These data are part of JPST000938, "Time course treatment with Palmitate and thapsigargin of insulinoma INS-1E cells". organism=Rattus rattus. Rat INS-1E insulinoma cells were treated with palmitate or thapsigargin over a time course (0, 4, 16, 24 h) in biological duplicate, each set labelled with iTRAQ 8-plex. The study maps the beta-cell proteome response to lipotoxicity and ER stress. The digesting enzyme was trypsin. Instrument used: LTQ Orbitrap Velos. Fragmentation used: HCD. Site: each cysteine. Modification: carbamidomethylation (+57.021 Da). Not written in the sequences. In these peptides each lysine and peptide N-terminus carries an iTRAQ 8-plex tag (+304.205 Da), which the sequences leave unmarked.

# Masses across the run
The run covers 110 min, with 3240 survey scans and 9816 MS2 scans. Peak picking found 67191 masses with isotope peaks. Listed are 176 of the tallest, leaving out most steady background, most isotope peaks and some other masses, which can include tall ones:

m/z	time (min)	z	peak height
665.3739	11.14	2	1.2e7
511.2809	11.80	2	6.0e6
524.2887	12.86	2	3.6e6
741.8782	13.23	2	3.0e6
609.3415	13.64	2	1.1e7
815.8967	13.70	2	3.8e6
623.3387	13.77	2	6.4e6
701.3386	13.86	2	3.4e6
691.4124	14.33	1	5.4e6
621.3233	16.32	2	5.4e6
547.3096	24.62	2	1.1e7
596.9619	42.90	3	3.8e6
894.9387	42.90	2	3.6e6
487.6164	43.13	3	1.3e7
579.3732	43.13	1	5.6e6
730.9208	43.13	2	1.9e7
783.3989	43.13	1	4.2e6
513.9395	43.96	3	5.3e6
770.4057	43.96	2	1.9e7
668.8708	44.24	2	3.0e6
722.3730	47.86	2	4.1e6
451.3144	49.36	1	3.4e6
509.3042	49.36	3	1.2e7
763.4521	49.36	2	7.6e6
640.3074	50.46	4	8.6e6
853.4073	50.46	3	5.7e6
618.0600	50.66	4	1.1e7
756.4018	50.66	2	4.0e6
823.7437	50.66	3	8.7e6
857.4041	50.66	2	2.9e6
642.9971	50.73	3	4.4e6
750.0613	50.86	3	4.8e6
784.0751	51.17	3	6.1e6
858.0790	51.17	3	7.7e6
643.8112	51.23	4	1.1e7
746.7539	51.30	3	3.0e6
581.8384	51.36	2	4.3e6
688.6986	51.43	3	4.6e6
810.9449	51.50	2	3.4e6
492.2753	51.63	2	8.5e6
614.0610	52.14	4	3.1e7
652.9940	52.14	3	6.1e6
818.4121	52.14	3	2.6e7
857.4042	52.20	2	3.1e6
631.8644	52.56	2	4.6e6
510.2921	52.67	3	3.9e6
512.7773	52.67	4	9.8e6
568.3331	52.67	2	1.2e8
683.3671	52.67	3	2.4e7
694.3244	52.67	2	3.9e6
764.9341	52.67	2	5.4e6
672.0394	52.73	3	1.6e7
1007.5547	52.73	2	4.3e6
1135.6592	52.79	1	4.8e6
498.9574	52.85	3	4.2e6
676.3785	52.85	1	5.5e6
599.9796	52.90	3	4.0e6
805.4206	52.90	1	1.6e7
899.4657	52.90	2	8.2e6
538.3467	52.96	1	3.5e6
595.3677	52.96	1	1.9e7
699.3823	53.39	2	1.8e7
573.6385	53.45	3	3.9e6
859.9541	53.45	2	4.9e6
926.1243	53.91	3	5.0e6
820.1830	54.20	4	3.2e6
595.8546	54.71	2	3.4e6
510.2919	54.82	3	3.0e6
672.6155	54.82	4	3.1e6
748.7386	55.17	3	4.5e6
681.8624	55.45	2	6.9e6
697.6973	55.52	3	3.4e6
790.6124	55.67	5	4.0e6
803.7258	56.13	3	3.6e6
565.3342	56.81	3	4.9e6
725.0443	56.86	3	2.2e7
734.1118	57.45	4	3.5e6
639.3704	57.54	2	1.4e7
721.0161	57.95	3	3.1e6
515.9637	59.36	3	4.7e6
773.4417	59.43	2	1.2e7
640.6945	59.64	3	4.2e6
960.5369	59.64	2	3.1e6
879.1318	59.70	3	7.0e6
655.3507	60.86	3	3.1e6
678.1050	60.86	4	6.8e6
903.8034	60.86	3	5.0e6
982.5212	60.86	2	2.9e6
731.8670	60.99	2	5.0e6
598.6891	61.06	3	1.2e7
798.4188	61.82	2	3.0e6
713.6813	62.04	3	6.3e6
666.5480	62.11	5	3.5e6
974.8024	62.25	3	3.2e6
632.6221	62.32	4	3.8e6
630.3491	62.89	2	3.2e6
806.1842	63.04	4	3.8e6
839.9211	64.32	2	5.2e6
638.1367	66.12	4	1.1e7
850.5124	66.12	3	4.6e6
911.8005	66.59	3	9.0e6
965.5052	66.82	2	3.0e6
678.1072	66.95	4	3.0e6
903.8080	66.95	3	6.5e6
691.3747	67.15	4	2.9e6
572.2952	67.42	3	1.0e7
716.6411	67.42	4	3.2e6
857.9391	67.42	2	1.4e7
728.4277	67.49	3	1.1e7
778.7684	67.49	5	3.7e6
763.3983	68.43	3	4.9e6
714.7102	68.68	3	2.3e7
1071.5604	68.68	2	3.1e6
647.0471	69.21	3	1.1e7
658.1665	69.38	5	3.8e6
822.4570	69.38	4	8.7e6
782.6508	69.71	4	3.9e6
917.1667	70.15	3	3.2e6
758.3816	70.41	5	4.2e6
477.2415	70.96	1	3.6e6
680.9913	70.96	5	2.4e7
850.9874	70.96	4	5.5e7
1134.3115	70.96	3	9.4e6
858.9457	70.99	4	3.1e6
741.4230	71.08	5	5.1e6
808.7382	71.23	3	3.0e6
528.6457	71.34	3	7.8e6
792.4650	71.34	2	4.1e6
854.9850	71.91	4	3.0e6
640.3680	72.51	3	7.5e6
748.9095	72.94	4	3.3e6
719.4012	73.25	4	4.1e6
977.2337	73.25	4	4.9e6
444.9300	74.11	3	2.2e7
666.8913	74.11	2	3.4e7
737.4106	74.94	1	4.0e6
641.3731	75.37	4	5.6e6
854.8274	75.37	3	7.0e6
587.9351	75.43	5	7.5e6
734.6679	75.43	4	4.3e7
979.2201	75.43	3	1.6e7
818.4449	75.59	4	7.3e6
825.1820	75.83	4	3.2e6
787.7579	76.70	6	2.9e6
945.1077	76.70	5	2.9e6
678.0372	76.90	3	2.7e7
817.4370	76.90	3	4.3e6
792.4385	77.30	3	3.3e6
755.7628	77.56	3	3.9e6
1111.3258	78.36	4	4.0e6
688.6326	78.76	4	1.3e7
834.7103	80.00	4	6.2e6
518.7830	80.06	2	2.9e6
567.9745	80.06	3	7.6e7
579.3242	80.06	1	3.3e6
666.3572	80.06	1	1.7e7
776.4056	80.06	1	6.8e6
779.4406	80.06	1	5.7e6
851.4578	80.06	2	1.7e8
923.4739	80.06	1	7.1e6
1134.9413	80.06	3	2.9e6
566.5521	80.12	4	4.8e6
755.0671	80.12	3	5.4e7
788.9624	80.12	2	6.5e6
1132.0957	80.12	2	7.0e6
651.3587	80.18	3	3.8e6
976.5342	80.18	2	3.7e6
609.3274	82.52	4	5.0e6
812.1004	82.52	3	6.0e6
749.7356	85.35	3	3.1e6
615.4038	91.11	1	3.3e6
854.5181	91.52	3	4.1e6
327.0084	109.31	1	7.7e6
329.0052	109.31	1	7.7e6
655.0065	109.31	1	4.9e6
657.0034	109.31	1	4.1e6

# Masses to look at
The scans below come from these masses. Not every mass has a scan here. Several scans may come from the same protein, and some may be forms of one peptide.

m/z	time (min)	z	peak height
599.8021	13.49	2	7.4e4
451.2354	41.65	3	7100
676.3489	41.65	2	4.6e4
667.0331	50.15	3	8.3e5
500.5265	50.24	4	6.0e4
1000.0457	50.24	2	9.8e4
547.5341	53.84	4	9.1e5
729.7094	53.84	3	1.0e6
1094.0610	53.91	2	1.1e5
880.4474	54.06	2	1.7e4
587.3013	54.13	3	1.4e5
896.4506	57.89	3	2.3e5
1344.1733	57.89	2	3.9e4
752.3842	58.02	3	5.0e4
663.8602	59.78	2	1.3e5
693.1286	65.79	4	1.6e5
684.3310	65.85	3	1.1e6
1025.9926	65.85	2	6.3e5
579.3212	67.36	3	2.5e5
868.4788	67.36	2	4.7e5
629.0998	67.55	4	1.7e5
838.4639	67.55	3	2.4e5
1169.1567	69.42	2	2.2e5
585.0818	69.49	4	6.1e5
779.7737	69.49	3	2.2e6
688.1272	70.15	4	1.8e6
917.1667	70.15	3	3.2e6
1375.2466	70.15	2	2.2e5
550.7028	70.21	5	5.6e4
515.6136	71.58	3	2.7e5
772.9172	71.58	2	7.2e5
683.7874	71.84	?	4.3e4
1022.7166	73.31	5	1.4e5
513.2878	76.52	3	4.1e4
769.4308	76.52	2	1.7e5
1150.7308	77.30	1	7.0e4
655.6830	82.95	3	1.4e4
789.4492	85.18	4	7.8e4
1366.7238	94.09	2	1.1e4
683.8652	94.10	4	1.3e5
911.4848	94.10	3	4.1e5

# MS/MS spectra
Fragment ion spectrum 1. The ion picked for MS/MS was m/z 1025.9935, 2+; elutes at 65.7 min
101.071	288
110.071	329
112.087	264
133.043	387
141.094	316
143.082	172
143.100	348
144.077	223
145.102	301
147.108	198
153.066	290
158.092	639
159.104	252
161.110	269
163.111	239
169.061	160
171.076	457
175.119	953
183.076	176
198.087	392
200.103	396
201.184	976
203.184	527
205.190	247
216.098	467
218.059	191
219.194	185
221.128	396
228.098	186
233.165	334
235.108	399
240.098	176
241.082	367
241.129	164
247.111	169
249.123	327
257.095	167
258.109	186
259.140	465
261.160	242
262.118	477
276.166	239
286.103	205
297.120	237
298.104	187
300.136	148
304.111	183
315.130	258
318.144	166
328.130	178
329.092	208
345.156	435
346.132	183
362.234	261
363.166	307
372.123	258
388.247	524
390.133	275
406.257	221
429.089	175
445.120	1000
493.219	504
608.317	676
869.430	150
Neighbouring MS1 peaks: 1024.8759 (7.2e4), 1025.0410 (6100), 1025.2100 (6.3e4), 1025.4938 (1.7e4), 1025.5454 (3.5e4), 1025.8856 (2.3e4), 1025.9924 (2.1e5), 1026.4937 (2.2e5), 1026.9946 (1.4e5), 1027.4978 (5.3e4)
Ion assignments: 175.119 [y1] | 276.166 [y2] | 493.219 [y4] | 406.257 [b1] | 608.317 [b3] | 869.430 [b5] | 158.092 [y1-NH3] | 259.140 [y2-NH3] | 101.071 [imm. Q] | 112.087 [imm. R-NH3] | 133.043 [imm. C(cam)]
Assignment: TSDFNTFLAQEGCTR (probable)
Source protein: Cysteine and histidine-rich domain-containing protein 1 (Chordc1, D4A4T9, Rattus norvegicus)

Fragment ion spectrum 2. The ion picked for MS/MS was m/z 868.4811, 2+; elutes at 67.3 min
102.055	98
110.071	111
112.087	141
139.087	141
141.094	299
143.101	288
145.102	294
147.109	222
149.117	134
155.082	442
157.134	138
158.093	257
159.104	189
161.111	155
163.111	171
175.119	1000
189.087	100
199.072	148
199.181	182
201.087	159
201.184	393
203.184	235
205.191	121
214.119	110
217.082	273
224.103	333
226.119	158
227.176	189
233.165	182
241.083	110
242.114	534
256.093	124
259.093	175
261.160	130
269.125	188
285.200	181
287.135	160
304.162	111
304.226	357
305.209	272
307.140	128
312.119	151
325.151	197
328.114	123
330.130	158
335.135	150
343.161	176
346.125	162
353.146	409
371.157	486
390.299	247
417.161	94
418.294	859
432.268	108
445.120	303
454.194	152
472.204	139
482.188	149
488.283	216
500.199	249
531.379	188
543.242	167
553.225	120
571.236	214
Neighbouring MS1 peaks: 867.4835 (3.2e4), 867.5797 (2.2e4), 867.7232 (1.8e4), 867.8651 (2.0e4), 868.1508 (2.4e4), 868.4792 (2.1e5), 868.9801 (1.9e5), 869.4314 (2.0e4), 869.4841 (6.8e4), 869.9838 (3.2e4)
Ion assignments: 175.119 [y1] | 304.162 [y2] | 488.283 [y4] | 418.294 [b1] | 531.379 [b2] | 158.093 [y1-NH3] | 287.135 [y2-NH3] | 390.299 [a1] | 224.103 [internal-PGS-H2O] | 226.119 [internal-APG] | 242.114 [internal-PGS] | 312.119 [internal-EEA-H2O] | 328.114 [internal-SEE-H2O] | 330.130 [internal-EEA] | 346.125 [internal-SEE] | 371.157 [internal-PGSE] | 417.161 [internal-SEEA] | 500.199 [internal-PGSEE] | 571.236 [internal-PGSEEA] | 102.055 [imm. E] | 112.087 [imm. R-NH3] | 305.209 [tag ion]
Assignment: ILFAPGSEEAIER (probable)
Source protein: Kinesin-like protein KIF1A (Kif1a, F1M4A4, Rattus norvegicus)

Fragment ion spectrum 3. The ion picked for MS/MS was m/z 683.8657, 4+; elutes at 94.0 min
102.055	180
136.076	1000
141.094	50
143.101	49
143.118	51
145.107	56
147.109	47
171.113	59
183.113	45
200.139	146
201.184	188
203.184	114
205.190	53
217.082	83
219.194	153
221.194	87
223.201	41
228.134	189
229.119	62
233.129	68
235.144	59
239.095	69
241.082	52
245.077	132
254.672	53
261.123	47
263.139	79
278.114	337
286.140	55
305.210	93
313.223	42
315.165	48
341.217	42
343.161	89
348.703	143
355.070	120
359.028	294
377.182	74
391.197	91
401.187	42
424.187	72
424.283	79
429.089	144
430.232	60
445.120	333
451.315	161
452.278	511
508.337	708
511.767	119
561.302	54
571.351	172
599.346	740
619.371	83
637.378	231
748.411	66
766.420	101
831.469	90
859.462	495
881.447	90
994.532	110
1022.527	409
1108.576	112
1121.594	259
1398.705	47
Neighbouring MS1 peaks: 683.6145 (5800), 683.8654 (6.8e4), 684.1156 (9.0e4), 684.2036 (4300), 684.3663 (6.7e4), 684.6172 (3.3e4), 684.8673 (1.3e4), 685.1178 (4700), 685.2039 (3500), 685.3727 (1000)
Ion assignments: 451.315 [y1] | 508.337 [y2] | 254.672 [y2 2+] | 637.378 [y3] | 766.420 [y4] | 881.447 [y5] | 994.532 [y6] | 1108.576 [y8] | 452.278 [b1] | 599.346 [b2] | 859.462 [b4] | 1022.527 [b5] | 1121.594 [b6] | 1398.705 [b8] | 619.371 [y3-H2O] | 748.411 [y4-H2O] | 424.283 [a1] | 571.351 [a2] | 831.469 [a4] | 143.118 [internal-IG-CO] | 171.113 [internal-IG] | 200.139 [internal-NI-CO] | 217.082 [internal-DE-CO] | 228.134 [internal-NI] | 229.119 [internal-LD] | 233.129 [internal-PY-CO] | 235.144 [internal-YV-CO] | 245.077 [internal-DE] | 261.123 [internal-PY] | 263.139 [internal-YV] | 278.114 [internal-YN] | 286.140 [internal-GLD] | 341.217 [internal-NII] | 343.161 [internal-GGLD] | 377.182 [internal-VYN] | 391.197 [internal-YNI] | 424.187 [internal-PYY] | 102.055 [imm. E] | 136.076 [imm. Y] | 305.210 [tag ion]
Assignment: FFPYYVYNIIGGLDEEGK (secure)
Source protein: Proteasome subunit beta (Psmb1, A0A8I5Y6U8, Rattus norvegicus)

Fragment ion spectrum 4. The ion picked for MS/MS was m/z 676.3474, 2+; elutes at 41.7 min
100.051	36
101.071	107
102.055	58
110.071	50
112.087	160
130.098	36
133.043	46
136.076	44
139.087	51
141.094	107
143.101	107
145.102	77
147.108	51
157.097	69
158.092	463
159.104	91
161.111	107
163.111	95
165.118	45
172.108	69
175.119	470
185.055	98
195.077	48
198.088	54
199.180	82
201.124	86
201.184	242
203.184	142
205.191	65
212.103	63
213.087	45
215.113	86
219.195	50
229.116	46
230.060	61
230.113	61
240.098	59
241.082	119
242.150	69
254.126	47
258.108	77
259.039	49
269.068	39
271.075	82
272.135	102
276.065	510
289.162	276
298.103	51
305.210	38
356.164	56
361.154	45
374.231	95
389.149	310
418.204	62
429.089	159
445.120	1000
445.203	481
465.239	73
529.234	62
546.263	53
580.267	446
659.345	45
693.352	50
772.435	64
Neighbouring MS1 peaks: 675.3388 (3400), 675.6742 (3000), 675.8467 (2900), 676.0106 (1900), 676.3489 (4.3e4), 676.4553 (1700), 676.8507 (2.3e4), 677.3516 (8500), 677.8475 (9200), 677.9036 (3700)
Ion assignments: 175.119 [y1] | 289.162 [y3] | 418.204 [y4] | 546.263 [y5] | 659.345 [y6] | 772.435 [y7] | 465.239 [b1] | 580.267 [b2] | 693.352 [b3] | 158.092 [y1-NH3] | 215.113 [y2-NH3] | 272.135 [y3-NH3] | 529.234 [y5-NH3] | 101.071 [imm. Q] | 102.055 [imm. E] | 112.087 [imm. R-NH3] | 133.043 [imm. C(cam)] | 305.210 [tag ion]
Assignment: CDLIQEGGR (secure)
Source protein: [histone-H3]-N(6),N(6)-dimethyl-L-lysine(4) FAD-dependent demethylase (Kdm1b, D3ZP89, Rattus norvegicus)

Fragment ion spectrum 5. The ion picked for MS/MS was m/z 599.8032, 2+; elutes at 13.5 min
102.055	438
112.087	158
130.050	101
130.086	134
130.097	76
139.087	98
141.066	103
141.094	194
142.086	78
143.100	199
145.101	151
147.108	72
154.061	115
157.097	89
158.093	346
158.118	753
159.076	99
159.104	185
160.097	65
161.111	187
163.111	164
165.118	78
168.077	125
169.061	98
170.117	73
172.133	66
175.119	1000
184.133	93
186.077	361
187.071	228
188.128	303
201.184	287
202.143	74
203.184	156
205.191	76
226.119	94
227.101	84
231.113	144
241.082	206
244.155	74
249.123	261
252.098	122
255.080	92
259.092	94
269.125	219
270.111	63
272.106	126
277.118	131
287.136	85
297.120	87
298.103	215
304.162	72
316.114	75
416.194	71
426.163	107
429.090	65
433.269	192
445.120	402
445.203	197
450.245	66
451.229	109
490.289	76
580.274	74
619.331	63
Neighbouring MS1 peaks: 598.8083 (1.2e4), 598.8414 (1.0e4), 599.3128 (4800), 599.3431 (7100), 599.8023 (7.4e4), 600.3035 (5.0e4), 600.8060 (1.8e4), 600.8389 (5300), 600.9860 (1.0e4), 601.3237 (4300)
Ion assignments: 175.119 [y1] | 304.162 [y2] | 451.229 [y3] | 580.274 [y4] | 433.269 [b1] | 490.289 [b2] | 619.331 [b3] | 158.093 [y1-NH3] | 287.136 [y2-NH3] | 102.055 [imm. E] | 112.087 [imm. R-NH3]
Assignment: QGEEFER (secure)
Source protein: Adenylate kinase isoenzyme 1 (Ak1, P39069, Rattus norvegicus)

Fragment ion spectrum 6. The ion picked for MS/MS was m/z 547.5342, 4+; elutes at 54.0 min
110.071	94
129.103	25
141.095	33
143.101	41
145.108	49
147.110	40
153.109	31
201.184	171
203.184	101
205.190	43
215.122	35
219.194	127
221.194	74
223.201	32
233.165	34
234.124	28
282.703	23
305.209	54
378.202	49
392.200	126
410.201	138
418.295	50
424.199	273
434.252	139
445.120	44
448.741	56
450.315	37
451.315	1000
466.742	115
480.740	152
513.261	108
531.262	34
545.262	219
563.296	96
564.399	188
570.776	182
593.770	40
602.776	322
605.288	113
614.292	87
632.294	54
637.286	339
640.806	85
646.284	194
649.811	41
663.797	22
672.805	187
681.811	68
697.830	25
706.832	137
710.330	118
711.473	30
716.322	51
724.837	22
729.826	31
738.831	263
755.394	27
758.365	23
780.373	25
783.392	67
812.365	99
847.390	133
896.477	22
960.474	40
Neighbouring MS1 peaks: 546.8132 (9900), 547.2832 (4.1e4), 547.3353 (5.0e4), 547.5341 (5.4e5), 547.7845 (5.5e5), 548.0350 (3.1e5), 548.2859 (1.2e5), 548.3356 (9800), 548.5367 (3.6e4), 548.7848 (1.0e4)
Ion assignments: 451.315 [y1] | 564.399 [y2] | 282.703 [y2 2+] | 711.473 [y3] | 434.252 [b1] | 563.296 [b2] | 710.330 [b3] | 847.390 [b4] | 424.199 [b4 2+] | 960.474 [b5] | 480.740 [b5 2+] | 545.262 [b6 2+] | 602.776 [b7 2+] | 681.811 [b9 2+] | 738.831 [b10 2+] | 812.365 [b11 2+] | 783.392 [b4-CH4SO] | 896.477 [b5-CH4SO] | 593.770 [b7-H2O 2+] | 637.286 [b8-H2O 2+] | 672.805 [b9-H2O 2+] | 729.826 [b10-H2O 2+] | 110.071 [imm. H] | 305.209 [tag ion]
Assignment: EEM(+15.99)HLEDSANFIK (secure)
Source protein: Sarcoplasmic/endoplasmic reticulum calcium ATPase 2 (Atp2a2, P11507, Rattus norvegicus)

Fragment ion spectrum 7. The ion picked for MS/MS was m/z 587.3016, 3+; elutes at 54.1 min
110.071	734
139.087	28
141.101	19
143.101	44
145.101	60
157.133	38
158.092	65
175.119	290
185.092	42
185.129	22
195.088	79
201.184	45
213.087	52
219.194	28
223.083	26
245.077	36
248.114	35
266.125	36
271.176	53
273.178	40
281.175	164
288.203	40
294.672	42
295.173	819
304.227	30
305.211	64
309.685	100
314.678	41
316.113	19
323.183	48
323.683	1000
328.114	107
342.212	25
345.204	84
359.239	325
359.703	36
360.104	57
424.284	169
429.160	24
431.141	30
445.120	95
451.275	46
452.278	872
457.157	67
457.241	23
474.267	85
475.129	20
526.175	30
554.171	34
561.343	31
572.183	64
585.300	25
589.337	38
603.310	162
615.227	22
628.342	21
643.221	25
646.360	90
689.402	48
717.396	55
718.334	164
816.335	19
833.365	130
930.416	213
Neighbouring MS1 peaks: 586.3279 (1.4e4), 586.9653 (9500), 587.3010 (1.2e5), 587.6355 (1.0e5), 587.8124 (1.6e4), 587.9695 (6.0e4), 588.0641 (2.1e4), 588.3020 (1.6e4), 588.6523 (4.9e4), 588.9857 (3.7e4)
Ion assignments: 175.119 [y1] | 288.203 [y2] | 359.239 [y3] | 474.267 [y4] | 603.310 [y5] | 718.334 [y6] | 833.365 [y7] | 930.416 [y8] | 452.278 [b1] | 589.337 [b2] | 295.173 [b2 2+] | 646.360 [b3] | 323.683 [b3 2+] | 717.396 [b4] | 158.092 [y1-NH3] | 271.176 [y2-NH3] | 342.212 [y3-NH3] | 457.241 [y4-NH3] | 585.300 [y5-H2O] | 816.335 [y7-NH3] | 628.342 [b3-H2O] | 314.678 [b3-H2O 2+] | 424.284 [a1] | 561.343 [a2] | 689.402 [a4] | 157.133 [internal-AL-CO] | 185.092 [internal-PD-CO] | 185.129 [internal-AL] | 195.088 [internal-HG] | 213.087 [internal-PD] | 245.077 [internal-DE] | 266.125 [internal-HGA] | 316.113 [internal-EDA] | 328.114 [internal-PDD] | 360.104 [internal-DDE] | 431.141 [internal-DEDA] | 457.157 [internal-PDDE] | 475.129 [internal-DDED] | 572.183 [internal-PDDED] | 643.221 [internal-PDDEDA] | 110.071 [imm. H] | 305.211 [tag ion]
Assignment: FHGALPDDEDALR (secure)
Source protein: Dystonin (Dst, A0A8I5ZQD4, Rattus norvegicus)

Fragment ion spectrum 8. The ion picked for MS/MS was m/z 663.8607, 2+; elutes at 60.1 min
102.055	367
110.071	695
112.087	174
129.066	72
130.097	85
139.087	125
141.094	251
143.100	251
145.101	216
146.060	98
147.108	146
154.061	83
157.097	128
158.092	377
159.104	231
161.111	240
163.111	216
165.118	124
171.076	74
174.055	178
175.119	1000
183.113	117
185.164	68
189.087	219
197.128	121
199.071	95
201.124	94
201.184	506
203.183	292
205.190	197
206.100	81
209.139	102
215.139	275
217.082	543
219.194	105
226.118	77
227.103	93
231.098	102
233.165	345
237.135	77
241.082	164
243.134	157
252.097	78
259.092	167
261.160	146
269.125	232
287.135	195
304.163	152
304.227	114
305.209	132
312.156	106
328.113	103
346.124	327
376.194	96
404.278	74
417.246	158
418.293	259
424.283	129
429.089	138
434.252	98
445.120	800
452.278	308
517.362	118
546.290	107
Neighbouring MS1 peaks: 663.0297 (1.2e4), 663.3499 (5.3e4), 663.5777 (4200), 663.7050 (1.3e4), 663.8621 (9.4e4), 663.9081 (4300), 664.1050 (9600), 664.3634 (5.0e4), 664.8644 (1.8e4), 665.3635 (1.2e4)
Ion assignments: 175.119 [y1] | 304.163 [y2] | 417.246 [y3] | 546.290 [y4] | 452.278 [b1] | 158.092 [y1-NH3] | 287.135 [y2-NH3] | 424.283 [a1] | 102.055 [imm. E] | 112.087 [imm. R-NH3] | 305.209 [tag ion]
Assignment: FISEEIER (probable)
Source protein: Nesprin-2 (Syne2, A0A8I5ZNW6, Rattus norvegicus)

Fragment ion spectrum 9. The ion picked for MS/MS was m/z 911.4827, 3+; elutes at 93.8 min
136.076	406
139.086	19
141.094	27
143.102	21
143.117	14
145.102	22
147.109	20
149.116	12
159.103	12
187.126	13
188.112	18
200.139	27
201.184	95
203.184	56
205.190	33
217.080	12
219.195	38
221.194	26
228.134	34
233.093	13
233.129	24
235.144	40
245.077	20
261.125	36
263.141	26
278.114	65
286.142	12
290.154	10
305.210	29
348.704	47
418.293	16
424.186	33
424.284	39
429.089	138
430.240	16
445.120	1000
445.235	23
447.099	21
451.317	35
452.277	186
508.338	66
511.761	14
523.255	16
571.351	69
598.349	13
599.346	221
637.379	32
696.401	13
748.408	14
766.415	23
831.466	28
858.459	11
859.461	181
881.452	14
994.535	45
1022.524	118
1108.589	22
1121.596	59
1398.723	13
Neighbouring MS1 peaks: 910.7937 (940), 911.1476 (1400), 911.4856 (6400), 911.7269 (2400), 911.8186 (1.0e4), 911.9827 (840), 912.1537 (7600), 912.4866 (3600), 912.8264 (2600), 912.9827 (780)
The same neutral mass as scan 3, at another charge and at about the same time. Shared peaks include scan 3's b6, y1, y2, y3, y4, y5, y6 and y8.
Ion assignments: 451.317 [y1] | 508.338 [y2] | 637.379 [y3] | 766.415 [y4] | 881.452 [y5] | 994.535 [y6] | 1108.589 [y8] | 452.277 [b1] | 599.346 [b2] | 696.401 [b3] | 859.461 [b4] | 1022.524 [b5] | 1121.596 [b6] | 748.408 [y4-H2O] | 424.284 [a1] | 571.351 [a2] | 831.466 [a4] | 200.139 [internal-NI-CO] | 217.080 [internal-DE-CO] | 228.134 [internal-NI] | 233.129 [internal-PY-CO] | 235.144 [internal-YV-CO] | 245.077 [internal-DE] | 261.125 [internal-PY] | 263.141 [internal-YV] | 278.114 [internal-YN] | 286.142 [internal-GLD] | 424.186 [internal-PYY] | 523.255 [internal-PYYV] | 136.076 [imm. Y] | 305.210 [tag ion]
Assignment: FFPYYVYNIIGGLDEEGK (secure)
Source protein: Proteasome subunit beta (Psmb1, A0A8I5Y6U8, Rattus norvegicus)

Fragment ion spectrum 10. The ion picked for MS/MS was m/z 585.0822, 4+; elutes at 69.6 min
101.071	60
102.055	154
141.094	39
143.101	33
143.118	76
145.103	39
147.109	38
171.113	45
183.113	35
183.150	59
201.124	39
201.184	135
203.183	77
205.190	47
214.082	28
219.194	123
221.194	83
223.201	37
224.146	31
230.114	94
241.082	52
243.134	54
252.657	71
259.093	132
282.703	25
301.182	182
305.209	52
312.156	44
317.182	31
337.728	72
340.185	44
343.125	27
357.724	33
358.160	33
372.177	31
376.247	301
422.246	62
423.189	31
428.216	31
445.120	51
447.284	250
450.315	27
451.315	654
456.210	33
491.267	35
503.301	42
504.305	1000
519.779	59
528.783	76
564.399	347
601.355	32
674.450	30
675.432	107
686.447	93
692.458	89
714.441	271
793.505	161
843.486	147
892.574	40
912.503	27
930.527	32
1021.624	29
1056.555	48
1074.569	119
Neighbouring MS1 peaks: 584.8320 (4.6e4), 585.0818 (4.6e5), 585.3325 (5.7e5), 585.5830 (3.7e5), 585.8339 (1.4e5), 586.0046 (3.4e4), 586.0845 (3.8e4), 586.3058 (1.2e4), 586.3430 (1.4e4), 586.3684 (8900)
Ion assignments: 451.315 [y1] | 564.399 [y2] | 282.703 [y2 2+] | 692.458 [y3] | 793.505 [y4] | 892.574 [y5] | 1021.624 [y6] | 491.267 [y16 4+] | 376.247 [b1] | 447.284 [b2] | 504.305 [b3] | 601.355 [b4] | 714.441 [b5] | 843.486 [b6] | 1074.569 [b9] | 674.450 [y3-H2O] | 675.432 [y3-NH3] | 912.503 [b7-H2O] | 1056.555 [b9-H2O] | 686.447 [a5] | 143.118 [internal-GI-CO] | 171.113 [internal-GI] | 183.113 [internal-VT-H2O] | 201.124 [internal-VT] | 230.114 [internal-TQ] | 241.082 [internal-EE-H2O] | 243.134 [internal-LE] | 259.093 [internal-EE] | 340.185 [internal-PLE] | 358.160 [internal-EEV] | 372.177 [internal-IEE] | 101.071 [imm. Q] | 102.055 [imm. E] | 305.209 [tag ion]
Assignment: AAGPLESSGIEEVTQLK (secure)
Source protein: Ribosome-binding protein 1 (Rrbp1, F1M853, Rattus norvegicus)

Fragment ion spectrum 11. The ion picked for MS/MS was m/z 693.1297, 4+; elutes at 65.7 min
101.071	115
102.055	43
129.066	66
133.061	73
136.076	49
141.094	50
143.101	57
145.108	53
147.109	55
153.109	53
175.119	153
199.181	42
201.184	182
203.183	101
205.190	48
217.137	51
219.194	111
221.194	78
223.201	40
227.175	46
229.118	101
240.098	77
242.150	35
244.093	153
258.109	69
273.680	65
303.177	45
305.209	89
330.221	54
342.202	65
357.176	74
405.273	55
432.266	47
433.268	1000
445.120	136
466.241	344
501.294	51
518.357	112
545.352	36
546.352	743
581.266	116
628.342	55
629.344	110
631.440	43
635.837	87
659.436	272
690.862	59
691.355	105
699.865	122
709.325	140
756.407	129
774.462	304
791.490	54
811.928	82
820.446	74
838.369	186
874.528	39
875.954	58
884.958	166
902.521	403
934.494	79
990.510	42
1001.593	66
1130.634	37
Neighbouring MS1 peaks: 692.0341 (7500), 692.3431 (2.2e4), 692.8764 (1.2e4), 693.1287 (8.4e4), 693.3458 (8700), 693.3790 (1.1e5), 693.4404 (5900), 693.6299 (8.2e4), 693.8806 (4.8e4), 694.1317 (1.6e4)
Ion assignments: 175.119 [y1] | 303.177 [y2] | 466.241 [y3] | 581.266 [y4] | 709.325 [y5] | 838.369 [y6] | 635.837 [y7 2+] | 699.865 [y8 2+] | 756.407 [y9 2+] | 884.958 [y11 2+] | 934.494 [y12 2+] | 433.268 [b1] | 546.352 [b2] | 659.436 [b3] | 774.462 [b4] | 902.521 [b5] | 1001.593 [b6] | 1130.634 [b7] | 690.862 [y8-H2O 2+] | 691.355 [y8-NH3 2+] | 811.928 [y10-NH3 2+] | 875.954 [y11-H2O 2+] | 405.273 [a1] | 518.357 [a2] | 631.440 [a3] | 874.528 [a5] | 199.181 [internal-LL-CO] | 227.175 [internal-LL] | 229.118 [internal-LD] | 240.098 [internal-EQ-H2O] | 242.150 [internal-QI] | 244.093 [internal-DQ] | 258.109 [internal-EQ] | 342.202 [internal-LLD] | 357.176 [internal-LDQ] | 101.071 [imm. Q] | 102.055 [imm. E] | 136.076 [imm. Y] | 305.209 [tag ion]
Assignment: QLLDQVEQIQKEQDYQR (secure)
Source protein: Tmed4 protein (Tmed4, B5DEM3, Rattus norvegicus)

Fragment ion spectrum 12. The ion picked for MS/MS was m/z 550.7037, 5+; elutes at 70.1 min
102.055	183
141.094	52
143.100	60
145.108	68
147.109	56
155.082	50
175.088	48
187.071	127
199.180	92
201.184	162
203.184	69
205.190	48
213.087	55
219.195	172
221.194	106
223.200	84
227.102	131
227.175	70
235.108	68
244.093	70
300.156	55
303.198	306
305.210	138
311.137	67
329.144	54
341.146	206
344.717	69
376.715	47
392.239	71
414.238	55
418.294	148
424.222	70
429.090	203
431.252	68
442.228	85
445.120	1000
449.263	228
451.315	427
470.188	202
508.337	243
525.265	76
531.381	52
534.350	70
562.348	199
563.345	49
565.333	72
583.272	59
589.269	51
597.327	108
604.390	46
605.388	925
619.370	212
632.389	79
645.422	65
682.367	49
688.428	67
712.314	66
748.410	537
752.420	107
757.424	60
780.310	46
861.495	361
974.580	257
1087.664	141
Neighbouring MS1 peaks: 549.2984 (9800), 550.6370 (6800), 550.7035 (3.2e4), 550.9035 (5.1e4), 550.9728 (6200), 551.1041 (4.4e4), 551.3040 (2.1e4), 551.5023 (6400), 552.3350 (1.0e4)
Ion assignments: 451.315 [y1] | 508.337 [y2] | 605.388 [y3] | 303.198 [y3 2+] | 752.420 [y4] | 376.715 [y4 2+] | 597.327 [y9 2+] | 392.239 [b1] | 449.263 [b2] | 562.348 [b3] | 619.370 [b4] | 748.410 [b5] | 861.495 [b6] | 974.580 [b7] | 1087.664 [b8] | 688.428 [y4-CH4SO] | 344.717 [y4-CH4SO 2+] | 565.333 [y9-CH4SO 2+] | 431.252 [b2-H2O] | 534.350 [a3] | 155.082 [internal-PG] | 187.071 [internal-GE] | 199.180 [internal-LI-CO] | 227.102 [internal-PE] | 227.175 [internal-LI] | 244.093 [internal-EN] | 300.156 [internal-LGE] | 329.144 [internal-PGSS] | 341.146 [internal-PEN] | 442.228 [internal-PGSSI] | 470.188 [internal-PENE] | 589.269 [internal-PGSSIM(+15.99)] | 102.055 [imm. E] | 305.210 [tag ion] | 563.345 [b3 isotope]
Assignment: SGLGELILPENEPGSSIM(+15.99)PGK (secure)
Source protein: Fumarate hydratase, mitochondrial (Fh, P14408, Rattus norvegicus)

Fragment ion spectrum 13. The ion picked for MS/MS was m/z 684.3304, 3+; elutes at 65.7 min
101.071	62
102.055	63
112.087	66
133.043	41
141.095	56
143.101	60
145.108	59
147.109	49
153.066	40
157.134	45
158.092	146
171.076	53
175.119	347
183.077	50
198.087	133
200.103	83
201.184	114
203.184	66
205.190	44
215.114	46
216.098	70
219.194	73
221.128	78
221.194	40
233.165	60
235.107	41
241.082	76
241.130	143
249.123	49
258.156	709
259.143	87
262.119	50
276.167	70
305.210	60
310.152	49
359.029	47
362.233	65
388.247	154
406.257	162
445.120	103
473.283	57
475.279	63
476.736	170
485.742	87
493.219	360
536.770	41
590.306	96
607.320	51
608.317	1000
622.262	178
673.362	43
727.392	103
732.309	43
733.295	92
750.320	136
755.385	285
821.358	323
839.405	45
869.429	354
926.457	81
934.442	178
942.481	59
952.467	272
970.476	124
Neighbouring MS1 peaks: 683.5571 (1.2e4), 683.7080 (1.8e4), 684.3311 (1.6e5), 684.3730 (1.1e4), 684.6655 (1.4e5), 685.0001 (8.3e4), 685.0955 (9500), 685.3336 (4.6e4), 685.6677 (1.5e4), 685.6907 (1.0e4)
The same neutral mass as scan 1, at another charge and at about the same time. Shared peaks include scan 1's b1, b3, b5, y1, y2 and y4.
Ion assignments: 175.119 [y1] | 276.167 [y2] | 493.219 [y4] | 622.262 [y5] | 750.320 [y6] | 821.358 [y7] | 934.442 [y8] | 406.257 [b1] | 608.317 [b3] | 755.385 [b4] | 869.429 [b5] | 970.476 [b6] | 158.092 [y1-NH3] | 258.156 [y2-H2O] | 259.143 [y2-NH3] | 732.309 [y6-H2O] | 733.295 [y6-NH3] | 475.279 [b2-H2O] | 590.306 [b3-H2O] | 952.467 [b6-H2O] | 727.392 [a4] | 942.481 [a6] | 198.087 [internal-NT-H2O] | 200.103 [internal-AQ] | 216.098 [internal-NT] | 221.128 [internal-TF-CO] | 249.123 [internal-TF] | 262.119 [internal-FN] | 101.071 [imm. Q] | 102.055 [imm. E] | 112.087 [imm. R-NH3] | 133.043 [imm. C(cam)] | 305.210 [tag ion]
Assignment: TSDFNTFLAQEGCTR (secure)
Source protein: Cysteine and histidine-rich domain-containing protein 1 (Chordc1, D4A4T9, Rattus norvegicus)

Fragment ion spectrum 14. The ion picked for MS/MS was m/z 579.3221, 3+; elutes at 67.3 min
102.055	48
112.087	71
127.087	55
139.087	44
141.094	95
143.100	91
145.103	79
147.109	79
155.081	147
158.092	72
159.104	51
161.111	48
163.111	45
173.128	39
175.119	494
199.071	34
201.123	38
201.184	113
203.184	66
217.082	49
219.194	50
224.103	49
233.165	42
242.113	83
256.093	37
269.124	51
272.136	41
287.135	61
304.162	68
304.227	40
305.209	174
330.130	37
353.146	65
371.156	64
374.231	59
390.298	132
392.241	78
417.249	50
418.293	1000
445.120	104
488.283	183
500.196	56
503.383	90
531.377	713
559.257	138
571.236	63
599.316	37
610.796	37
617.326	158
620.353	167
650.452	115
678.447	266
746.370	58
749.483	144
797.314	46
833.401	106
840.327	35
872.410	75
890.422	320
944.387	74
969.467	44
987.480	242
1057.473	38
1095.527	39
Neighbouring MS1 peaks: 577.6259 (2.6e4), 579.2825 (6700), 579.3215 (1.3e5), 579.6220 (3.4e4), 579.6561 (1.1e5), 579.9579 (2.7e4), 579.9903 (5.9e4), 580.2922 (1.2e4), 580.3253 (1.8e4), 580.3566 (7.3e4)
Same neutral mass as scan 2, in a different charge state and at about the same time. Recurring here: scan 2's b1, b2, y1, y2 and y4.
Ion assignments: 175.119 [y1] | 304.162 [y2] | 417.249 [y3] | 488.283 [y4] | 617.326 [y5] | 746.370 [y6] | 833.401 [y7] | 890.422 [y8] | 987.480 [y9] | 418.293 [b1] | 531.377 [b2] | 678.447 [b3] | 749.483 [b4] | 158.092 [y1-NH3] | 287.135 [y2-NH3] | 599.316 [y5-H2O] | 872.410 [y8-H2O] | 969.467 [y9-H2O] | 390.298 [a1] | 503.383 [a2] | 650.452 [a3] | 127.087 [internal-PG-CO] | 155.081 [internal-PG] | 199.071 [internal-SE-H2O] | 217.082 [internal-SE] | 224.103 [internal-PGS-H2O] | 242.113 [internal-PGS] | 330.130 [internal-EEA] | 371.156 [internal-PGSE] | 500.196 [internal-PGSEE] | 571.236 [internal-PGSEEA] | 102.055 [imm. E] | 112.087 [imm. R-NH3] | 305.209 [tag ion]
Assignment: ILFAPGSEEAIER (secure)
Source protein: Kinesin-like protein KIF1A (Kif1a, F1M4A4, Rattus norvegicus)

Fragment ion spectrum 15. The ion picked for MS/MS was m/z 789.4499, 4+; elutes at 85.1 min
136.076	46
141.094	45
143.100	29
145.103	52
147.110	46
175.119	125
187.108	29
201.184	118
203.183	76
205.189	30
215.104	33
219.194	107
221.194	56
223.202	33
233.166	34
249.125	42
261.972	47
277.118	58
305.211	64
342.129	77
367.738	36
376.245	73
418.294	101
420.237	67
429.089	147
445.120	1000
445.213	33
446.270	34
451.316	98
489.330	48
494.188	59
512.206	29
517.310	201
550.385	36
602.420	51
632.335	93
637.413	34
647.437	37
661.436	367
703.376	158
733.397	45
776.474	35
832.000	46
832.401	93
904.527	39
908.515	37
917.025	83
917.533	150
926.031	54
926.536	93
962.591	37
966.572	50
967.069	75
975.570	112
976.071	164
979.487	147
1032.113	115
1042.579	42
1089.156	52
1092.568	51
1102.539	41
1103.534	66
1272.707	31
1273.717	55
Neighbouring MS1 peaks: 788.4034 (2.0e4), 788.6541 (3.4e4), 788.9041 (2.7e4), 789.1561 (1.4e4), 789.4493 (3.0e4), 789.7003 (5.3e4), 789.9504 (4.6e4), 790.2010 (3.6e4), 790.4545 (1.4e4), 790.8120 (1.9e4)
Ion assignments: 175.119 [y1] | 446.270 [y4] | 517.310 [y5] | 632.335 [y6] | 703.376 [y7] | 832.401 [y8] | 979.487 [y9] | 1092.568 [y10] | 418.294 [b1] | 776.474 [b5] | 661.436 [b7 2+] | 832.000 [b10 2+] | 926.031 [b12 2+] | 975.570 [b13 2+] | 1032.113 [b14 2+] | 917.025 [b12-H2O 2+] | 917.533 [b12-NH3 2+] | 966.572 [b13-H2O 2+] | 967.069 [b13-NH3 2+] | 342.129 [internal-PED] | 647.437 [internal-TLK] | 305.211 [tag ion] | 926.536 [b12 2+ isotope] | 976.071 [b13 2+ isotope]
Assignment: LGSLTLKPEDSTVLLFEADASALR (secure)
Source protein: Nuclear receptor coactivator 4 (Ncoa4, B1H215, Rattus norvegicus)

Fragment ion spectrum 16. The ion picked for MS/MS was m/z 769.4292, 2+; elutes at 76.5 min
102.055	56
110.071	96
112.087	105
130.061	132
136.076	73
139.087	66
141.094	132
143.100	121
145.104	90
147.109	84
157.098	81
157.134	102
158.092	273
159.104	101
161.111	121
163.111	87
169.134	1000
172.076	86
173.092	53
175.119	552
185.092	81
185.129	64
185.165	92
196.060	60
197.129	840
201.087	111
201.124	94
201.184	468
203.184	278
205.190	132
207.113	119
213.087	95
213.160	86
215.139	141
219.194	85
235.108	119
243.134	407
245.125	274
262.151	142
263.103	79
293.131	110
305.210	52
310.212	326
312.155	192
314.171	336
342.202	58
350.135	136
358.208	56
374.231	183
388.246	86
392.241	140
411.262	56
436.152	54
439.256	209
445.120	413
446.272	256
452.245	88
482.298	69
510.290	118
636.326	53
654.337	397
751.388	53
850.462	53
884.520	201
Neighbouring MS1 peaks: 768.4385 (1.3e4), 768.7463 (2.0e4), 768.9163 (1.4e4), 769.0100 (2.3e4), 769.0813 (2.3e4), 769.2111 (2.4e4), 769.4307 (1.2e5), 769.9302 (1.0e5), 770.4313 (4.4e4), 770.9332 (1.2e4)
Ion assignments: 175.119 [y1] | 262.151 [y2] | 446.272 [y4] | 884.520 [y8] | 392.241 [b1] | 654.337 [b3] | 751.388 [b4] | 850.462 [b5] | 158.092 [y1-NH3] | 245.125 [y2-NH3] | 358.208 [y3-NH3] | 636.326 [b3-H2O] | 310.212 [internal-PVL] | 312.155 [internal-DPV] | 314.171 [internal-LEA] | 342.202 [internal-VLE] | 439.256 [internal-PVLE] | 510.290 [internal-PVLEA] | 102.055 [imm. E] | 112.087 [imm. R-NH3] | 305.210 [tag ion]
Assignment: SFDPVLEALSR (secure)
Source protein: Coiled-coil and C2 domain-containing protein 1A (Cc2d1a, Q66HA5, Rattus norvegicus)

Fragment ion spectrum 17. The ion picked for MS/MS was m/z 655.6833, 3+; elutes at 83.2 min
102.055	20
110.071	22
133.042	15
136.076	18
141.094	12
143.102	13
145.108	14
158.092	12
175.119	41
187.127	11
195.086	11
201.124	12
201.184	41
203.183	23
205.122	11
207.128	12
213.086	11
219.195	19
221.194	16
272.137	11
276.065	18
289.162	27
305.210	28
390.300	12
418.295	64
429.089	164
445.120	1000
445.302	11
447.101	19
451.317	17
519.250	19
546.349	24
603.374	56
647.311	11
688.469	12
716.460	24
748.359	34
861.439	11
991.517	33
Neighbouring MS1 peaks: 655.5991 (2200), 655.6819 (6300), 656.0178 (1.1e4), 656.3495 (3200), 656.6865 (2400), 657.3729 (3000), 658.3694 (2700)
Ion assignments: 175.119 [y1] | 289.162 [y2] | 519.250 [y4] | 647.311 [y5] | 748.359 [y6] | 861.439 [y7] | 418.295 [b1] | 546.349 [b2] | 603.374 [b3] | 716.460 [b4] | 991.517 [b6] | 158.092 [y1-NH3] | 272.137 [y2-NH3] | 390.300 [a1] | 688.469 [a4] | 102.055 [imm. E] | 133.042 [imm. C(cam)] | 305.210 [tag ion]
Assignment: LQGLCDLLTQTENR (secure)
Source protein: Dystonin (Dst, A0A8I5ZQD4, Rattus norvegicus)

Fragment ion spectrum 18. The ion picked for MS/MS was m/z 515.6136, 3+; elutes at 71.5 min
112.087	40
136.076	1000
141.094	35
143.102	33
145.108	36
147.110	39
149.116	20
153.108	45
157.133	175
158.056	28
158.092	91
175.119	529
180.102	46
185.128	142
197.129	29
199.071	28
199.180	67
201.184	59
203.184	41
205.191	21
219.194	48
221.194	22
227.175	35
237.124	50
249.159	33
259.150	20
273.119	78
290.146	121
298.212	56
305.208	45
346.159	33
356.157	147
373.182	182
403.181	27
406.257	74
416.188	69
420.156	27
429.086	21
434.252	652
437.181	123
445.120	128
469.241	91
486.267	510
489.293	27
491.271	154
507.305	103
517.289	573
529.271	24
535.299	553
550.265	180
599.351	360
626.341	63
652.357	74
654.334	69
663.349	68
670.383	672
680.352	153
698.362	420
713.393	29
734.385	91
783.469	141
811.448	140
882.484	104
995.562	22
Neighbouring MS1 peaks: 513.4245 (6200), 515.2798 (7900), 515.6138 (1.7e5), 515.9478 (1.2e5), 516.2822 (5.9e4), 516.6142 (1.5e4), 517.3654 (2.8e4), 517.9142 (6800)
Ion assignments: 175.119 [y1] | 290.146 [y2] | 437.181 [y3] | 550.265 [y4] | 663.349 [y5] | 734.385 [y6] | 434.252 [b1] | 535.299 [b2] | 698.362 [b3] | 811.448 [b4] | 882.484 [b5] | 995.562 [b6] | 158.092 [y1-NH3] | 273.119 [y2-NH3] | 373.182 [y3-CH4SO] | 420.156 [y3-NH3] | 486.267 [y4-CH4SO] | 599.351 [y5-CH4SO] | 670.383 [y6-CH4SO] | 783.469 [y7-CH4SO] | 517.289 [b2-H2O] | 680.352 [b3-H2O] | 406.257 [a1] | 507.305 [a2] | 157.133 [internal-LA-CO] | 185.128 [internal-LA] | 199.180 [internal-IL-CO] | 227.175 [internal-IL] | 298.212 [internal-LAI] | 112.087 [imm. R-NH3] | 136.076 [imm. Y] | 305.208 [tag ion]
Assignment: ETYLAILM(+15.99)DR (secure)
Source protein: Succinate--CoA ligase [GDP-forming] subunit beta, mitochondrial (Suclg2, A0A8I6AHY6, Rattus norvegicus)

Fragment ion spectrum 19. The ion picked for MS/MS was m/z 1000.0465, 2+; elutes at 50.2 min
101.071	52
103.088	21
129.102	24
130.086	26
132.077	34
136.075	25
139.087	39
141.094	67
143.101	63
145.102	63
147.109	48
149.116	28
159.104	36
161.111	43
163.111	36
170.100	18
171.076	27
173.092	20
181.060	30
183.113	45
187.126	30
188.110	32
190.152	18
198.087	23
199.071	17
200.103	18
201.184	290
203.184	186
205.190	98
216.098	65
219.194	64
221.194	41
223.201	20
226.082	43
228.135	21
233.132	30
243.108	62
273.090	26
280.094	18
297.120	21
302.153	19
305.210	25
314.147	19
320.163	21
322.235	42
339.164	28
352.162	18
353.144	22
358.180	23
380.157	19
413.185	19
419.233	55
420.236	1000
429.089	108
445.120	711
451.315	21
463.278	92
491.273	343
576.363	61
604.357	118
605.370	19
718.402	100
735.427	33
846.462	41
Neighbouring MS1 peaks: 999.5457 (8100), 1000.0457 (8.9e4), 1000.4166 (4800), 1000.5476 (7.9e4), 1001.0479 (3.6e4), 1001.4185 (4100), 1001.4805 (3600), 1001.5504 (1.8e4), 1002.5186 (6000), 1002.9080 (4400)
Ion assignments: 451.315 [y1] | 420.236 [b1] | 491.273 [b2] | 604.357 [b3] | 718.402 [b4] | 846.462 [b5] | 463.278 [a2] | 576.363 [a3] | 314.147 [internal-NQA] | 101.071 [imm. Q] | 305.210 [tag ion] | 605.370 [b3 isotope]
Assignment: DALNQATSQVESK (secure)
Source protein: Ribosome-binding protein 1 (Rrbp1, F1M853, Rattus norvegicus)

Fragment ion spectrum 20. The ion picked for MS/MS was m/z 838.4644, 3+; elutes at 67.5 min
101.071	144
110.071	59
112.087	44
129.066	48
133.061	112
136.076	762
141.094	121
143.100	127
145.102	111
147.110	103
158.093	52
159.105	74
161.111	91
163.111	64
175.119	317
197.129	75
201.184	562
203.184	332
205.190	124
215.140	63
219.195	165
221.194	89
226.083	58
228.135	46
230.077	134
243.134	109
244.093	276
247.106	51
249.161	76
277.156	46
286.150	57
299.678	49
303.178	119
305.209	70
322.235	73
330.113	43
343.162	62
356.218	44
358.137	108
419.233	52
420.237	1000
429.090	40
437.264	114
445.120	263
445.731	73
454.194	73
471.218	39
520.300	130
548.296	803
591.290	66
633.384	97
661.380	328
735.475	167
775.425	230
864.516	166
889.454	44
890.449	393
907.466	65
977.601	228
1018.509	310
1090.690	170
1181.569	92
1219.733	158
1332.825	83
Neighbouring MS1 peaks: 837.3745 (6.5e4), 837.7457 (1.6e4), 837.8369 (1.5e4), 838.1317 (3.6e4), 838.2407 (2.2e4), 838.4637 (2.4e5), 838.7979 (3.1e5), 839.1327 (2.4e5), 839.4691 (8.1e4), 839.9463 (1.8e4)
Ion assignments: 175.119 [y1] | 303.178 [y2] | 735.475 [y3] | 864.516 [y4] | 977.601 [y5] | 1090.690 [y6] | 1219.733 [y7] | 1332.825 [y8] | 420.237 [b1] | 548.296 [b2] | 661.380 [b3] | 775.425 [b4] | 890.449 [b5] | 1018.509 [b6] | 1181.569 [b7] | 158.093 [y1-NH3] | 286.150 [y2-NH3] | 520.300 [a2] | 633.384 [a3] | 215.140 [internal-LE-CO] | 228.135 [internal-LN] | 230.077 [internal-ND] | 243.134 [internal-LE] | 244.093 [internal-DQ] | 249.161 [internal-YL-CO] | 277.156 [internal-YL] | 343.162 [internal-LND] | 356.218 [internal-LEL] | 358.137 [internal-NDQ] | 471.218 [internal-QLND] | 101.071 [imm. Q] | 112.087 [imm. R-NH3] | 136.076 [imm. Y] | 305.209 [tag ion]
Assignment: DQLNDQYLELLEKQR (secure)
Source protein: Coiled-coil domain-containing protein 93 (Ccdc93, Q5BJT7, Rattus norvegicus)

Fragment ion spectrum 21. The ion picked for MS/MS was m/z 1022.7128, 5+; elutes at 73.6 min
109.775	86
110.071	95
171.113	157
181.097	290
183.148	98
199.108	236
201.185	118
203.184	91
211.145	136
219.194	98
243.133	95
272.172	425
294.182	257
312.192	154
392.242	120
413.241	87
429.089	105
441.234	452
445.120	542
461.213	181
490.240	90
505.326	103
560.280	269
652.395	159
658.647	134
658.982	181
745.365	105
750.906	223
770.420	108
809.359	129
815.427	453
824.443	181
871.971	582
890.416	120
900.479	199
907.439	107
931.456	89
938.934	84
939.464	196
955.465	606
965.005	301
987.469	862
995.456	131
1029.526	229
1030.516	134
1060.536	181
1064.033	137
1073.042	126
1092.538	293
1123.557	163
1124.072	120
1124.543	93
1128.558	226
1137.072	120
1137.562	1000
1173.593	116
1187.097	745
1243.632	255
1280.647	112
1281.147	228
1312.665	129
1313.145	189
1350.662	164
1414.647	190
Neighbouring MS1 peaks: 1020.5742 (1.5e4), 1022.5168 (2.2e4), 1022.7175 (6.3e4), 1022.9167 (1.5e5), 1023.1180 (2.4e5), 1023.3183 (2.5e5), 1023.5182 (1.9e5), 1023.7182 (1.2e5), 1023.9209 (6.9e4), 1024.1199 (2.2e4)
Ion assignments: 272.172 [y2] | 809.359 [y6] | 995.456 [y8] | 1414.647 [y12] | 890.416 [y15 2+] | 938.934 [y16 2+] | 987.469 [y17 2+] | 658.647 [y17 3+] | 1092.538 [y19 2+] | 1312.665 [y23 2+] | 392.242 [b1] | 505.326 [b2] | 652.395 [b3] | 824.443 [b5] | 939.464 [b6] | 750.906 [b8 2+] | 815.427 [b9 2+] | 871.971 [b10 2+] | 900.479 [b11 2+] | 965.005 [b12 2+] | 1029.526 [b13 2+] | 1073.042 [b14 2+] | 1137.562 [b15 2+] | 1187.097 [b16 2+] | 1243.632 [b17 2+] | 745.365 [y6-CH4SO] | 931.456 [y8-CH4SO] | 1350.662 [y12-CH4SO] | 955.465 [y17-CH4SO 2+] | 1060.536 [y19-CH4SO 2+] | 1280.647 [y23-CH4SO 2+] | 1064.033 [b14-H2O 2+] | 1128.558 [b15-H2O 2+] | 171.113 [internal-LG] | 181.097 [internal-PT-H2O] | 183.148 [internal-IP-CO] | 199.108 [internal-PT] | 211.145 [internal-IP] | 243.133 [internal-EL] | 294.182 [internal-IPT-H2O] | 312.192 [internal-IPT] | 441.234 [internal-PTLE] | 461.213 [internal-PPHE] | 560.280 [internal-PPHEV] | 110.071 [imm. H] | 658.982 [y17 3+ isotope] | 1281.147 [y23-CH4SO 2+ isotope] | 1313.145 [y23 2+ isotope]
Assignment: SLFGDDEKELGEESEVIPTLEPLPPHEVPGHQSVFM(+15.99)NEPR (secure)
Source protein: Cleavage and polyadenylation specificity factor subunit 2 (Cpsf2, A0A0G2KA08, Rattus norvegicus)

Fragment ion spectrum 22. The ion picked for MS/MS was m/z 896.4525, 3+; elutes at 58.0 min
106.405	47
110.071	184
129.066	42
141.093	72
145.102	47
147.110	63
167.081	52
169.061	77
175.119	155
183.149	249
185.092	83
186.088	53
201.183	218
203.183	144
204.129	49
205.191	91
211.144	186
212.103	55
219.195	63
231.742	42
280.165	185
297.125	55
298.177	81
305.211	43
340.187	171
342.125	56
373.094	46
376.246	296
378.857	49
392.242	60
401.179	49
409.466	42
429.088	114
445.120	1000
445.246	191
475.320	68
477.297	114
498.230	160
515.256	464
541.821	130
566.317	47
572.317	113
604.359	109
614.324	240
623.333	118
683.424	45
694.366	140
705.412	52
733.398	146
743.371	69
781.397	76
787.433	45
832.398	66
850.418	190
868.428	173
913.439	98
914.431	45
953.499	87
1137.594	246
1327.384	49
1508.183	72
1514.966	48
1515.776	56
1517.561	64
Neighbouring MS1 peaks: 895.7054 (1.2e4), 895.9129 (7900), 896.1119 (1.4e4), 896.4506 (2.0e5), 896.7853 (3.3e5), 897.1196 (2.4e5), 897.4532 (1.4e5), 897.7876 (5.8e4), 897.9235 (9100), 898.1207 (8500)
Ion assignments: 175.119 [y1] | 515.256 [y4] | 614.324 [y5] | 743.371 [y6] | 953.499 [y8] | 1137.594 [y10] | 392.242 [b1] | 566.317 [b3] | 623.333 [b4] | 694.366 [b5] | 781.397 [b6] | 868.428 [b7] | 401.179 [y3-NH3] | 498.230 [y4-NH3] | 850.418 [b7-H2O] | 280.165 [internal-SPL-H2O] | 298.177 [internal-SPL] | 340.187 [internal-PLE] | 305.211 [tag ion]
Assignment: SSSGASSPLSAEGQPSPLEVPNER (secure)
Source protein: Kinesin-like protein KIF1A (Kif1a, F1M4A4, Rattus norvegicus)

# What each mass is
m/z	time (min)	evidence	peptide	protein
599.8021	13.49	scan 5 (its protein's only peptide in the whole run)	QGEEFER	Ak1 (rests on one peptide)
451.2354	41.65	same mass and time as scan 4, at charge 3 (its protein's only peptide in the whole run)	CDLIQEGGR	Kdm1b (rests on one peptide)
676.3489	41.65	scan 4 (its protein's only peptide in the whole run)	CDLIQEGGR	Kdm1b (rests on one peptide)
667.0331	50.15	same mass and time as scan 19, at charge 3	DALNQATSQVESK	Rrbp1
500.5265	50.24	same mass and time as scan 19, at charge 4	DALNQATSQVESK	Rrbp1
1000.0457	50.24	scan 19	DALNQATSQVESK	Rrbp1
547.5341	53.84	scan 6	EEM(+15.99)HLEDSANFIK	Atp2a2
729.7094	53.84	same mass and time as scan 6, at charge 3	EEM(+15.99)HLEDSANFIK	Atp2a2
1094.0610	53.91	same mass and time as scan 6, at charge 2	EEM(+15.99)HLEDSANFIK	Atp2a2
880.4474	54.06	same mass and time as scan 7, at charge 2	FHGALPDDEDALR	Dst
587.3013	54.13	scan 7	FHGALPDDEDALR	Dst
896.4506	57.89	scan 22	SSSGASSPLSAEGQPSPLEVPNER	Kif1a
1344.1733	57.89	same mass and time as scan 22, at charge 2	SSSGASSPLSAEGQPSPLEVPNER	Kif1a
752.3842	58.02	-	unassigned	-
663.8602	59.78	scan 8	FISEEIER	Syne2
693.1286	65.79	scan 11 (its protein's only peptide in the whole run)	QLLDQVEQIQKEQDYQR	Tmed4 (rests on one peptide)
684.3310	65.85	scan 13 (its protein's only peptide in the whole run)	TSDFNTFLAQEGCTR	Chordc1 (rests on one peptide)
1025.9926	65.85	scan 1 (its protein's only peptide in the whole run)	TSDFNTFLAQEGCTR	Chordc1 (rests on one peptide)
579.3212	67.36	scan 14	ILFAPGSEEAIER	Kif1a
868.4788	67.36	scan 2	ILFAPGSEEAIER	Kif1a
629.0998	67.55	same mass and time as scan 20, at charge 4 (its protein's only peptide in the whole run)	DQLNDQYLELLEKQR	Ccdc93 (rests on one peptide)
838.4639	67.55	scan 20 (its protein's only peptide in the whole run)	DQLNDQYLELLEKQR	Ccdc93 (rests on one peptide)
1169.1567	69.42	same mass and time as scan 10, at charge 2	AAGPLESSGIEEVTQLK	Rrbp1
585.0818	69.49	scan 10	AAGPLESSGIEEVTQLK	Rrbp1
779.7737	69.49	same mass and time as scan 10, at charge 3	AAGPLESSGIEEVTQLK	Rrbp1
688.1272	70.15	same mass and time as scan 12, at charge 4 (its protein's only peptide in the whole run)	SGLGELILPENEPGSSIM(+15.99)PGK	Fh (rests on one peptide)
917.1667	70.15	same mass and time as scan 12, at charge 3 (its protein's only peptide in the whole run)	SGLGELILPENEPGSSIM(+15.99)PGK	Fh (rests on one peptide)
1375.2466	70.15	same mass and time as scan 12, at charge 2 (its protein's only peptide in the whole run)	SGLGELILPENEPGSSIM(+15.99)PGK	Fh (rests on one peptide)
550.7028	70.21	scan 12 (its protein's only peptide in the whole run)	SGLGELILPENEPGSSIM(+15.99)PGK	Fh (rests on one peptide)
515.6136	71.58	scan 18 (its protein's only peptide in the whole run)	ETYLAILM(+15.99)DR	Suclg2 (rests on one peptide)
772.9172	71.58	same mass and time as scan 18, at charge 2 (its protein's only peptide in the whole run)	ETYLAILM(+15.99)DR	Suclg2 (rests on one peptide)
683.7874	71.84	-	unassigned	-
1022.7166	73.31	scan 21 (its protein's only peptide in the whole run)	SLFGDDEKELGEESEVIPTLEPLPPHEVPGHQSVFM(+15.99)NEPR	Cpsf2 (rests on one peptide)
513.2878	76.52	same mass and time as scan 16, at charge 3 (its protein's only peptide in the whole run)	SFDPVLEALSR	Cc2d1a (rests on one peptide)
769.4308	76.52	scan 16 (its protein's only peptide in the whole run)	SFDPVLEALSR	Cc2d1a (rests on one peptide)
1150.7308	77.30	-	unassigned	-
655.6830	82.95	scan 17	LQGLCDLLTQTENR	Dst
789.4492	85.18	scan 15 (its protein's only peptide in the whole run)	LGSLTLKPEDSTVLLFEADASALR	Ncoa4 (rests on one peptide)
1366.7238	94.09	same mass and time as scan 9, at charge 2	FFPYYVYNIIGGLDEEGK	Psmb1
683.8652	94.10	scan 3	FFPYYVYNIIGGLDEEGK	Psmb1
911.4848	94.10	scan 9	FFPYYVYNIIGGLDEEGK	Psmb1

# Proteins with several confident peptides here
- Scans 2, 14 and 22: 2 peptides of Kinesin-like protein KIF1A (Kif1a, F1M4A4, Rattus norvegicus). These scans cover residues 433-445 and 1441-1464 of its 1707 residues.
- Scans 7 and 17: 2 peptides of Dystonin (Dst, A0A8I5ZQD4, Rattus norvegicus). These scans cover residues 3737-3750 and 7040-7052 of its 7701 residues.
- Scans 10 and 19: 2 peptides of Ribosome-binding protein 1 (Rrbp1, F1M853, Rattus norvegicus). These scans cover residues 857-869 and 1377-1393 of its 1453 residues.